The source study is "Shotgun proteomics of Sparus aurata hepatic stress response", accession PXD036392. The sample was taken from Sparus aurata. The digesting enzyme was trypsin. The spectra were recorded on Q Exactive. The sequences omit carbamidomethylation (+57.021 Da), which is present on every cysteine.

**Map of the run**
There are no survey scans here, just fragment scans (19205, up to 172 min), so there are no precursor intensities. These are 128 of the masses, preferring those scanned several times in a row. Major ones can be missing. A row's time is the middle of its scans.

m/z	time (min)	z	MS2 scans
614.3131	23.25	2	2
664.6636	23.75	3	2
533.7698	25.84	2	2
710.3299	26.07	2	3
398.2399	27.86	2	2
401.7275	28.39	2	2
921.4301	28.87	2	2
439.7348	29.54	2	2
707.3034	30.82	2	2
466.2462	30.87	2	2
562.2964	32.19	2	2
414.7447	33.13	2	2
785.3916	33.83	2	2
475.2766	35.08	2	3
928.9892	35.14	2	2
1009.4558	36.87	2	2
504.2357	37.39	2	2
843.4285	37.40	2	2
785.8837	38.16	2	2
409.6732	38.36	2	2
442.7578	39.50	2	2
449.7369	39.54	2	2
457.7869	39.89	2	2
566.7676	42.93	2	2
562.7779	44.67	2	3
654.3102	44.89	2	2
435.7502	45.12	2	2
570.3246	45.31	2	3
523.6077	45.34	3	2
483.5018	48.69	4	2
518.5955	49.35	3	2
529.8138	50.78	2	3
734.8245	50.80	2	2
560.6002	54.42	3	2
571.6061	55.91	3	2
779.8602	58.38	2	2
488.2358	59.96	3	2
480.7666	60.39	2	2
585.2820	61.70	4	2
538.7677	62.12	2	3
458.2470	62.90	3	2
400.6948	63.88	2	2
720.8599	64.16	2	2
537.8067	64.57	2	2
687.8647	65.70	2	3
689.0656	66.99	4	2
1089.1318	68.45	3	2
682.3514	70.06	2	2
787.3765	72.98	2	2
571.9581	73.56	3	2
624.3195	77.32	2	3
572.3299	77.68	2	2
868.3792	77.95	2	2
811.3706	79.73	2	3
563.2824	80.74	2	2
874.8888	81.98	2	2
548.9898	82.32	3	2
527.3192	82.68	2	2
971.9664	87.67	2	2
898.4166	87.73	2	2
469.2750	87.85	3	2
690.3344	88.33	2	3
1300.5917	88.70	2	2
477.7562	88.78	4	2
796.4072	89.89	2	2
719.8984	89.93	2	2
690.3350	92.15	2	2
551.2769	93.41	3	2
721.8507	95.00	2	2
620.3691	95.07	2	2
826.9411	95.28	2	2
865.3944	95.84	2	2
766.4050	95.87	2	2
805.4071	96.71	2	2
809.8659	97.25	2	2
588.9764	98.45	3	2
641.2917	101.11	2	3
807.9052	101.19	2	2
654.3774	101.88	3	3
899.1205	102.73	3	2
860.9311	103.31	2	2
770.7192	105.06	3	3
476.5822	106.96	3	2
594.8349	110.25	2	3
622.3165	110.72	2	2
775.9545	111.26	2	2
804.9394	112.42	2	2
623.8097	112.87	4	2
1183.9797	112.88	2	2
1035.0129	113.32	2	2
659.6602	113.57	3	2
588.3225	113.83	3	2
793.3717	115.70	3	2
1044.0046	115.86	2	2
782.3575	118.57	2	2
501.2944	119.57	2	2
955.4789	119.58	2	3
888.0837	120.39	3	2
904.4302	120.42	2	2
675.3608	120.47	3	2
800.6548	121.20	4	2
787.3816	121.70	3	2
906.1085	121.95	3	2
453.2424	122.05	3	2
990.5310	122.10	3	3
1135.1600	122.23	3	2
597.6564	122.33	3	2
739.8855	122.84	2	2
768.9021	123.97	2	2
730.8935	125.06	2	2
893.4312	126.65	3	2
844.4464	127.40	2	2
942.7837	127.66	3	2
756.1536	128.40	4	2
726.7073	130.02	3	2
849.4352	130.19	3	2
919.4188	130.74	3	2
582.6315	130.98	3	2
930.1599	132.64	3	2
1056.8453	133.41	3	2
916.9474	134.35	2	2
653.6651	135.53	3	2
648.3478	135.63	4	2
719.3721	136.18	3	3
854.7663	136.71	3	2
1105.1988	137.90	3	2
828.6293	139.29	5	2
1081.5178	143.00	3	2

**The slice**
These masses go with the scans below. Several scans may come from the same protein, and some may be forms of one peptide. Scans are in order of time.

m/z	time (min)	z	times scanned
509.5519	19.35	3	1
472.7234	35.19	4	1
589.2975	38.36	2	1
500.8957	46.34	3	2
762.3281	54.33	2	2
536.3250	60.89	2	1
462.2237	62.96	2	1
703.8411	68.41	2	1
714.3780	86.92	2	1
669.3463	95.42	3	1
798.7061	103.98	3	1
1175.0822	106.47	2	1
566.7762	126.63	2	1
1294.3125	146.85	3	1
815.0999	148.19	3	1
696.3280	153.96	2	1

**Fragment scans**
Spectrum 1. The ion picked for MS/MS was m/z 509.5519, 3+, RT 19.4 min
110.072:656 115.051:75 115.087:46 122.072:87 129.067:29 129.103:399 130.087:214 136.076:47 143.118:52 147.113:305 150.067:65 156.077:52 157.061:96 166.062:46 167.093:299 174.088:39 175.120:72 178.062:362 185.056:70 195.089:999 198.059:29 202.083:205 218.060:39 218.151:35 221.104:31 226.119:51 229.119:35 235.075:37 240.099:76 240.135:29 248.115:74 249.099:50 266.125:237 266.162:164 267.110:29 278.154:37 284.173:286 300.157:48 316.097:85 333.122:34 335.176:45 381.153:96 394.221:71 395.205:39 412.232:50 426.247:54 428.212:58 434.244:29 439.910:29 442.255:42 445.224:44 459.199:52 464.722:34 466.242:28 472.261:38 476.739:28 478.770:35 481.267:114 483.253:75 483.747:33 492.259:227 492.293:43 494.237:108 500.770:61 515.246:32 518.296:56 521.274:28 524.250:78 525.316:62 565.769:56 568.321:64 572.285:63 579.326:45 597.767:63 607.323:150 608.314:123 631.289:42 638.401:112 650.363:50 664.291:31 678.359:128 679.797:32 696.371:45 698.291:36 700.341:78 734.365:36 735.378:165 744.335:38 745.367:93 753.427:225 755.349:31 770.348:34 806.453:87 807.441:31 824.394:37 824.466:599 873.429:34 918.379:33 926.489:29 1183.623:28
Ions assigned:
ion	m/z
imm. H	110.07
y1-18	129.10
y1-17	130.09
y1	147.11
a2	174.09
b2-17	185.06
b2	202.08
y2	278.15
b3-17	316.10
b3	333.12
y3	335.18
y8-18^2	428.21
y4	434.24
y10-18^2	515.25
y5	521.27
y10^2	524.25
y11-64^2	565.77
y11^2	597.77
y6	608.31
y7	745.37
y8	873.43
Proposed sequence: SNMM(+15.99)SSQHSSVGMK, firm
Probably mixed in: GHADLLQHK, charge 2, m/z 509.78; its peaks: b2 195.09, b3 266.13, y2 284.17, b4 381.15, y3 412.23, b5 494.24, y4 525.32, b6 607.32, y5 638.40, b7 735.38, y6 753.43, y7 824.47

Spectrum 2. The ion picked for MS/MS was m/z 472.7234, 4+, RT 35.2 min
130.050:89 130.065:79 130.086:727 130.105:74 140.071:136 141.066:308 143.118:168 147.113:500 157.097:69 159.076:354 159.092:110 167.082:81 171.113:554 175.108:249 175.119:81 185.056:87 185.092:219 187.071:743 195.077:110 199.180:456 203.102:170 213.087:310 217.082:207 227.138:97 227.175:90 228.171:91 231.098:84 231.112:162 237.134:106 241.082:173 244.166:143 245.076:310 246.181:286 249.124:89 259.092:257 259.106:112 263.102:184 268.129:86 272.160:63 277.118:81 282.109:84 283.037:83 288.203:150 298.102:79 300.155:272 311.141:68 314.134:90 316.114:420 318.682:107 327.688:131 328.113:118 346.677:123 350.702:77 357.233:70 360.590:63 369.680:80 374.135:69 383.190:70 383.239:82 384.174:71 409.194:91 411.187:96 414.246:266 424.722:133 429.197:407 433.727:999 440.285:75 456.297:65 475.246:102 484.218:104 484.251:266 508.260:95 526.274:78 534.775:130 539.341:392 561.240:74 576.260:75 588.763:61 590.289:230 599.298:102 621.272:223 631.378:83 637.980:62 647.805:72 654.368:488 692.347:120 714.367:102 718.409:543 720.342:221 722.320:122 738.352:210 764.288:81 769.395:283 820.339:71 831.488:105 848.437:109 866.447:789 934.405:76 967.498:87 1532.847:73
Ions assigned:
ion	m/z
y1-17	130.09
a2	143.12
y1	147.11
int(GE-28)	159.08
b2	171.11
int(TT-28)	175.11
int(PD-28)	185.09
int(GE)	187.07
int(TT)	203.10
int(PD)	213.09
int(DE-28)	217.08
y2-18	228.17
int(ET)	231.10
int(HV)	237.13
int(EE-18)	241.08
int(DE)	245.08
y2	246.18
int(EF-28)	249.12
int(EE)	259.09
int(EF-18)	259.11
int(FD)	263.10
a3	272.16
int(EF)	277.12
int(GEE-18)	298.10
b3	300.16
int(TPD)	314.13
int(GEE)	316.11
y5-18^2	318.68
y5^2	327.69
int(PDD)	328.11
y3	383.24
int(DRH)	409.19
b4-18	411.19
y7-18^2	424.72
b4	429.20
y7^2	433.73
y8-18^2	475.25
int(PDDR)	484.22
y8^2	484.25
int(DRHV)	508.26
y9^2	534.78
y4	539.34
b5	576.26
y10-18^2	590.29
y10^2	599.30
int(PDDRH)	621.27
y11-18^2	647.81
y5	654.37
int(PDDRHV)	720.34
y6	769.40
b7	820.34
y7-18	848.44
y7	866.45
y8	967.50
Proposed sequence: LGEEFDETTPDDRHVK, firm

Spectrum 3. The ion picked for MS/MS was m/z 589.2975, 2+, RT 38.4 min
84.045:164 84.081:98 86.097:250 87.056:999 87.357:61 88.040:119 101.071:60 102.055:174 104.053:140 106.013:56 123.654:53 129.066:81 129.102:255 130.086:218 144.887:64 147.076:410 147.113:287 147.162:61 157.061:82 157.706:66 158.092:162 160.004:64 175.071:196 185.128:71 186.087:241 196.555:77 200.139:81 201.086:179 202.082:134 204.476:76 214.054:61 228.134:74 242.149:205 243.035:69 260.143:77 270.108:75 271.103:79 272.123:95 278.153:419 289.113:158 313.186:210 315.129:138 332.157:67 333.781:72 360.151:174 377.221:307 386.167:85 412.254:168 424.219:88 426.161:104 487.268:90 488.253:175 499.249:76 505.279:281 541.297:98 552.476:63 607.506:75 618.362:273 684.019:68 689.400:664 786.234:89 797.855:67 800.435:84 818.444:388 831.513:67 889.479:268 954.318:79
Ions assigned:
ion	m/z
imm. E-18	84.05
imm. K-17	84.08
imm. L/I	86.10
imm. N	87.06
imm. Q	101.07
imm. E	102.06
imm. M	104.05
y1-18	129.10
y1-17	130.09
a2	147.08
y1	147.11
b2-18	157.06
int(NA-28)	158.09
b2	175.07
int(AI)	185.13
int(NA)	186.09
int(QV-28)	200.14
int(AE)	201.09
int(SN)	202.08
int(QV)	228.13
int(IQ)	242.15
y2-18	260.14
b3-18	271.10
int(AEA)	272.12
y2	278.15
b3	289.11
int(AIQ)	313.19
int(NAE)	315.13
a4	332.16
b4	360.15
y3	377.22
int(NAEA)	386.17
int(AIQV)	412.25
y4-18	487.27
y4-17	488.25
y4	505.28
y5	618.36
y6	689.40
y7-18	800.44
y7	818.44
y8	889.48
Proposed sequence: SSNAEAIQVMK, firm

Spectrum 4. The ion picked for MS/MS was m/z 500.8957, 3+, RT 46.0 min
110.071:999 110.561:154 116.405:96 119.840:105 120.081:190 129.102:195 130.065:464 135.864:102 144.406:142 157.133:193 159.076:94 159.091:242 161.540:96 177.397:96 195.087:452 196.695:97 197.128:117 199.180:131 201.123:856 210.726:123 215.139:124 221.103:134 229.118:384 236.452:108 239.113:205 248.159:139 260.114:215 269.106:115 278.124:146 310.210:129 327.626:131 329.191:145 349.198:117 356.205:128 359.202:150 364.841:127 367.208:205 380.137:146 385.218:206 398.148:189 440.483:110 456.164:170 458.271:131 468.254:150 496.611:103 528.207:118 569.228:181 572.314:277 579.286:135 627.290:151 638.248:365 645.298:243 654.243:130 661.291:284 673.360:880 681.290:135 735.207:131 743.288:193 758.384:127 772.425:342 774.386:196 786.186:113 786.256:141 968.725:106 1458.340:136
Ions assigned:
ion	m/z
imm. H	110.07
y1-18	129.10
imm. W	159.09
b2	195.09
y2	248.16
b3-64	278.12
b6-18^2	327.63
y3-18	367.21
int(EMH-18)	380.14
y3	385.22
int(EMH)	398.15
b4	528.21
y5-18	627.29
y5	645.30
b6-18	654.24
b7	743.29
y6	758.38
Proposed sequence: HGM(+15.99)WGSALEMHTK, firm

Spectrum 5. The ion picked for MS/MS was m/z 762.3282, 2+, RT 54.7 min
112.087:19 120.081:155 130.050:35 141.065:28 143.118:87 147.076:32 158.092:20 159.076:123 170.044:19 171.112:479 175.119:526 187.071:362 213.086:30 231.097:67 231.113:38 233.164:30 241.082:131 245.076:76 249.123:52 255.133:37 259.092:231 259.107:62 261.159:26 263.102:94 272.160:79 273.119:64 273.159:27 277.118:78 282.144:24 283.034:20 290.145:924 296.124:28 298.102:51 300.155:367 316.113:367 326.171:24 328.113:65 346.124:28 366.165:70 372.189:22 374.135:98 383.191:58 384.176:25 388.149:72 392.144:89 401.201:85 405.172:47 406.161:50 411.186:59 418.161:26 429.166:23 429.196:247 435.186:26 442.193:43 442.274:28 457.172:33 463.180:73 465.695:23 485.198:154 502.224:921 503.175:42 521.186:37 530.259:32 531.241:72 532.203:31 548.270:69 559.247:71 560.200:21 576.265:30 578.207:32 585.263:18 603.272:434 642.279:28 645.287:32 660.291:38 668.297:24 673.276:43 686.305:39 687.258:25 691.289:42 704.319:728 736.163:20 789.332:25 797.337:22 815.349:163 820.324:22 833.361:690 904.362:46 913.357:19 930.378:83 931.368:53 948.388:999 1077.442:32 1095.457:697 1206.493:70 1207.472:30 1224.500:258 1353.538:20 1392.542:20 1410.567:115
Against scan 2, the neutral mass is about 364.22 Da lighter. Recurring here: that scan's b2, b3, b4 and b5. Shifted by that mass: scan 2's y4 to 175.12 (y1 here), y5 to 290.15 (y2 here), y6 to 405.17 (y3 here), y7 to 502.22 (y4 here), y8 to 603.27 (y5 here).
Ions assigned:
ion	m/z
imm. R-17	112.09
imm. F	120.08
a2	143.12
y1-17	158.09
int(GE-28)	159.08
b2	171.11
y1	175.12
int(GE)	187.07
int(PD)	213.09
int(ET)	231.10
int(EE-18)	241.08
int(DE)	245.08
int(EF-28)	249.12
int(EE)	259.09
int(EF-18)	259.11
int(FD)	263.10
a3	272.16
y2-17	273.12
int(EF)	277.12
b3-18	282.14
y2	290.15
int(GEE-18)	298.10
b3	300.16
int(GEE)	316.11
int(PDD)	328.11
int(DET)	346.12
int(EFD-18)	374.14
y3-17	388.15
int(EFD)	392.14
a4	401.20
y3	405.17
int(EEF)	406.16
b4-18	411.19
b4	429.20
int(GEEF)	463.18
y8-18^2	465.70
y4-17	485.20
y4	502.22
int(EEFD)	521.19
a5	548.27
b5	576.27
y5-18	585.26
y5	603.27
b6-18	673.28
y6-18	686.31
b6	691.29
y6	704.32
y7-18	815.35
y7	833.36
y8-18	930.38
y8-17	931.37
y8	948.39
y9-18	1077.44
y9	1095.46
y10-18	1206.49
y10-17	1207.47
y10	1224.50
y11	1353.54
y12-18	1392.54
y12	1410.57
Proposed sequence: LGEEFDETTPDDR, firm

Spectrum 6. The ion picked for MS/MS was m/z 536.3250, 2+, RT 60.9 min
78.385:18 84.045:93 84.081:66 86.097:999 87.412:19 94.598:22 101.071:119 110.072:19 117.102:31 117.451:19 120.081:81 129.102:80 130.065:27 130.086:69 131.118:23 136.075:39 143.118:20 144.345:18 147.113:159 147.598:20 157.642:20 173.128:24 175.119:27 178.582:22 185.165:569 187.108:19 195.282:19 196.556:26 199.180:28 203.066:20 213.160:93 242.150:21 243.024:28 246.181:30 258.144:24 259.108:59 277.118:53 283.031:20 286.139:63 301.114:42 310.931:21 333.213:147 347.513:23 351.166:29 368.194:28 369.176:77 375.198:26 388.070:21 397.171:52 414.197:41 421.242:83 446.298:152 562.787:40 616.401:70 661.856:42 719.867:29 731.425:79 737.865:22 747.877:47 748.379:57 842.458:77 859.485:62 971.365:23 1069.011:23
Ions assigned:
ion	m/z
imm. Q-17	84.05
imm. K-17	84.08
imm. L/I	86.10
imm. Q	101.07
y1-18	129.10
y1-17	130.09
y1	147.11
a2	185.17
int(SV)	187.11
b2	213.16
y2	246.18
int(DGI)	286.14
int(QDG)	301.11
y3	333.21
int(QDGI)	414.20
y8-18^2	421.24
y4	446.30
y6	616.40
y7	731.43
y8-17	842.46
y8	859.49
Proposed sequence: LVQDGIISVK, firm

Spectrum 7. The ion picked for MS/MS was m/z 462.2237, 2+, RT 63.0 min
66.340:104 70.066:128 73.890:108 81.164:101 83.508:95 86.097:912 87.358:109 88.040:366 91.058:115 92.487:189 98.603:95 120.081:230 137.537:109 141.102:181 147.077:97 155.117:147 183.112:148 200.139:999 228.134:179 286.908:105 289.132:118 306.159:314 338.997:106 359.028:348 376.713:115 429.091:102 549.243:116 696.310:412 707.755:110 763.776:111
Ions assigned:
ion	m/z
imm. L/I	86.10
imm. F	120.08
a2	200.14
b2	228.13
y2-17	289.13
y2	306.16
y4	549.24
y5	696.31
Proposed sequence: NIFNEMR, good

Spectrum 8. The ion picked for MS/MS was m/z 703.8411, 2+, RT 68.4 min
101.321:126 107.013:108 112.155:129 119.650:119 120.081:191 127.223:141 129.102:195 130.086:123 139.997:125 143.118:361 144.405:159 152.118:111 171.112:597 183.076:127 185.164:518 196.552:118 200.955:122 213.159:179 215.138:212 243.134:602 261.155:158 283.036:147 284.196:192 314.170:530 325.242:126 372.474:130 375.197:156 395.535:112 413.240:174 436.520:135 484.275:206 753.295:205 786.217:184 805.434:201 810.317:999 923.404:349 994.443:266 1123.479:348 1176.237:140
Ions assigned:
ion	m/z
y1-18	129.10
y1-17	130.09
a2	143.12
b2	171.11
int(VL-28)	185.16
int(VL)	213.16
int(LE-28)	215.14
int(LE)	243.13
y2	261.16
b3	284.20
int(LEA)	314.17
y3	375.20
b4	413.24
b5	484.28
y6	753.30
y7	810.32
y8	923.40
y9	994.44
y10	1123.48
Proposed sequence: AVLEALGSCMNNK, firm

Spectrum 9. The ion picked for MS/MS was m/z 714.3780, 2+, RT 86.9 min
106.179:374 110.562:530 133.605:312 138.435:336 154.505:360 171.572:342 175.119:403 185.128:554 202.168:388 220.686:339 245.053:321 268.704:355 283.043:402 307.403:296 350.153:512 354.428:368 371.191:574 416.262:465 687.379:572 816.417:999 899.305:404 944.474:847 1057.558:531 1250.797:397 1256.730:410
Ions assigned:
ion	m/z
y1	175.12
b2	185.13
b4	371.19
y4	416.26
y7	687.38
y8	816.42
y9	944.47
y10	1057.56
Proposed sequence: LAADIQEAAEAAVR, firm

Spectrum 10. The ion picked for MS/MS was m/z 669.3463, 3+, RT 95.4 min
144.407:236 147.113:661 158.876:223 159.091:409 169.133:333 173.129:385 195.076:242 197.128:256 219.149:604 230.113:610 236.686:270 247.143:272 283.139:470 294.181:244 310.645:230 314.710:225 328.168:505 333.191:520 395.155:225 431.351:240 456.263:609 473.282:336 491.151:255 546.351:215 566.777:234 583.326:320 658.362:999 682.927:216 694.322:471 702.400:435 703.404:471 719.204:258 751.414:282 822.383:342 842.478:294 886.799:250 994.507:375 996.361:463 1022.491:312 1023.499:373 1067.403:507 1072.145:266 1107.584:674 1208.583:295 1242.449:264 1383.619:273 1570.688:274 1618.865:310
Ions assigned:
ion	m/z
y1	147.11
imm. W	159.09
a2	219.15
b2	247.14
int(PGQ)	283.14
int(PVM)	328.17
y2	333.19
int(KPVM)	456.26
y9-18^2	566.78
y5	694.32
b6	702.40
y6	822.38
y8	1022.49
y8 isotope	1023.50
Proposed sequence: FVKPVMPGQSLQTEMWK, good

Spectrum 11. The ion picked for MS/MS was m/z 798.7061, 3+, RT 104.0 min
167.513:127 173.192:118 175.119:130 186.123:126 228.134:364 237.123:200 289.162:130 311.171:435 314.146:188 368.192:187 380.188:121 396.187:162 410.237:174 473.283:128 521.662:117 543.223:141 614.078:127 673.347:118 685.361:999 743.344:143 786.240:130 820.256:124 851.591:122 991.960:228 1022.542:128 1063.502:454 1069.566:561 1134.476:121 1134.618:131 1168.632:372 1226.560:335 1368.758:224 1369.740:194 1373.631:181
Ions assigned:
ion	m/z
y1	175.12
y2	289.16
b4	314.15
b5-17	396.19
y9	1063.50
y10	1226.56
y11	1373.63
Proposed sequence: AGANVMQTFTFYSSDDKLENR, good

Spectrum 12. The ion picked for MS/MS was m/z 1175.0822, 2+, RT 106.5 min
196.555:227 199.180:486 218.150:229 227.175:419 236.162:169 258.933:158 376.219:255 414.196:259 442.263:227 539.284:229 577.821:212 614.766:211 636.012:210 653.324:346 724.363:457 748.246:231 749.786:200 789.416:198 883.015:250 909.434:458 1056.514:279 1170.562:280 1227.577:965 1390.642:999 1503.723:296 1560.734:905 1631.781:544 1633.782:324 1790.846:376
Ions assigned:
ion	m/z
a2	199.18
y2	218.15
b2	227.18
y4	376.22
y5	539.28
y6	653.32
y7	724.36
b8	789.42
y9	909.43
y10	1056.51
y11	1170.56
y12	1227.58
y13	1390.64
y14	1503.72
y15	1560.73
y16	1631.78
Proposed sequence: IIMTTSAAGIYGNFGQANYSAAK, firm

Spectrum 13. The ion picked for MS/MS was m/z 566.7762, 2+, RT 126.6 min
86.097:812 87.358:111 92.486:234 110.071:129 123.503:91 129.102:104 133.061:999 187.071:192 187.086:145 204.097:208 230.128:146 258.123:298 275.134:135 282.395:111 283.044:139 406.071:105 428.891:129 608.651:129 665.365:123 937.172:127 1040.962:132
Ions assigned:
ion	m/z
imm. L/I	86.10
y1	133.06
y2-17	187.07
y2	204.10
a2	230.13
b2	258.12
y3	275.13
Proposed sequence: AWMDQIIAAN, good

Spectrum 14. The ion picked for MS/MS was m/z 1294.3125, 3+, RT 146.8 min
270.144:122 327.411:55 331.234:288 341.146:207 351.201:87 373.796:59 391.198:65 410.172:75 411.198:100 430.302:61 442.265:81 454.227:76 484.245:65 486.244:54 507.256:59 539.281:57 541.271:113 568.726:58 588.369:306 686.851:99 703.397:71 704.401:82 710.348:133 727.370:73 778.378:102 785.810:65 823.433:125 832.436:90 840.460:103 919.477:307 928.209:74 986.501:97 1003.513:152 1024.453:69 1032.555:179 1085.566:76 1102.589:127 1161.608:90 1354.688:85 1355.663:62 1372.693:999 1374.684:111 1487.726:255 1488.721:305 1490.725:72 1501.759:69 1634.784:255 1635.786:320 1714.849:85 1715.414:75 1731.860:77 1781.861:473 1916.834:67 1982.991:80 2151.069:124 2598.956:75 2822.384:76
Ions assigned:
ion	m/z
int(PAT)	270.14
y3	331.23
int(PNE)	341.15
int(YVQ)	391.20
int(FFD)	410.17
y4	430.30
int(PNEL)	454.23
b5	541.27
y6	588.37
y13^2	686.85
y7	703.40
b7-17	710.35
b7	727.37
b8-17	823.43
y8	832.44
b8	840.46
y9	919.48
b9-17	986.50
b9	1003.51
y10	1032.56
b10-17	1085.57
b10	1102.59
y11	1161.61
y13-18	1354.69
y13-17	1355.66
y13	1372.69
y14	1487.73
y14 isotope	1488.72
y15	1634.78
y15 isotope	1635.79
b16-17	1714.85
b16	1731.86
y16	1781.86
b19-18	1982.99
Proposed sequence: GLQNQSVLYVQDSLDAPATVFFDPNELSEDGTVALK, firm

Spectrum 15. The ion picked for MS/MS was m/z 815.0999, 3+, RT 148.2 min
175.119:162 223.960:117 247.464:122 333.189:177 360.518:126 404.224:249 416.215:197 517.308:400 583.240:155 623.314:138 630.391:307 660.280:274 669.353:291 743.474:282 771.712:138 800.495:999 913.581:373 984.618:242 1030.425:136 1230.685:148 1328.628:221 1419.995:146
Ions assigned:
ion	m/z
y1	175.12
y3	333.19
y4	404.22
b4	416.22
y5	517.31
y6	630.39
b7	669.35
y7	743.47
y8	800.50
y9	913.58
y10	984.62
y12	1230.69
b14	1328.63
Proposed sequence: VTNTPGVVSDATADMALGLLLASAR, firm

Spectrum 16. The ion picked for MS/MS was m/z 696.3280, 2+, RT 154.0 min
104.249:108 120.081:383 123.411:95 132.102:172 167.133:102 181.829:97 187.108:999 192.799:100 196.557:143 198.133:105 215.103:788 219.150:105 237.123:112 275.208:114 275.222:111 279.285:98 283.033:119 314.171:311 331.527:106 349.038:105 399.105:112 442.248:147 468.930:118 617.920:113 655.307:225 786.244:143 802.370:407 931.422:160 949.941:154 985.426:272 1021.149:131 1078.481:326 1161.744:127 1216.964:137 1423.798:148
Ions assigned:
ion	m/z
imm. F	120.08
y1	132.10
a2	187.11
b2	215.10
b3	314.17
y5	655.31
y6	802.37
y7	931.42
b8	985.43
y8	1078.48
Proposed sequence: DVVFEFPEFQL plus a sodium ion in place of a proton (+21.982 Da), site not determined, good

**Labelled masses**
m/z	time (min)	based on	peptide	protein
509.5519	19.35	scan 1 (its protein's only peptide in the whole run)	SNMM(+15.99)SSQHSSVGMK	VAPB (rests on one peptide)
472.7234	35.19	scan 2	LGEEFDETTPDDRHVK	FABP7
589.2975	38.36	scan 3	SSNAEAIQVMK	CTRB2
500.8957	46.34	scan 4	HGM(+15.99)WGSALEMHTK	BHMT
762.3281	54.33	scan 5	LGEEFDETTPDDR	FABP7
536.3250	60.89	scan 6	LVQDGIISVK	CRYL1
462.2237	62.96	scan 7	NIFNEMR	CRYL1
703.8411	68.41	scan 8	AVLEALGSCMNNK	SHMT1
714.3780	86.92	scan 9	LAADIQEAAEAAVR	H6PD
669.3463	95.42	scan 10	FVKPVMPGQSLQTEMWK	HSD17B4
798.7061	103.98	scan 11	AGANVMQTFTFYSSDDKLENR	a variant or close relative of BHMT
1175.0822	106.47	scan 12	IIMTTSAAGIYGNFGQANYSAAK	HSD17B4
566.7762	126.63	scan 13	AWMDQIIAAN	CTRB2
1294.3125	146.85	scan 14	GLQNQSVLYVQDSLDAPATVFFDPNELSEDGTVALK	Prolyl endopeptidase (A0A671VTG7)
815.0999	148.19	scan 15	VTNTPGVVSDATADMALGLLLASAR	Zgc:136493 (A0A671TRR3)
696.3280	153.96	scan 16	DVVFEFPEFQL with a sodium ion in place of a proton (+21.982 Da); the site is not settled	RPS7

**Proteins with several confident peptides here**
- Scans 2 and 5: 2 peptides of Cellular retinoic acid-binding protein 1 (FABP7, A0A671TSV1). These scans cover residues 67-82 of its 132 residues.
- Scans 3 and 13: 2 peptides of chymotrypsin (CTRB2, A0A671VC77). These scans cover residues 120-130 and 282-291 of its 291 residues.
- Scans 4 and 11: 2 peptides of Betaine homocysteine methyltransferase (BHMT, Q1KMD2) or of its close relatives.
- Scans 6 and 7: 2 peptides of Crystallin, lambda 1 (CRYL1, A0A671UE50). These scans cover residues 209-218 and 280-286 of its 317 residues.
- Scans 10 and 12: 2 peptides of Peroxisomal multifunctional enzyme type 2 (HSD17B4, A0A671UV56). These scans cover residues 144-166 and 562-578 of its 735 residues.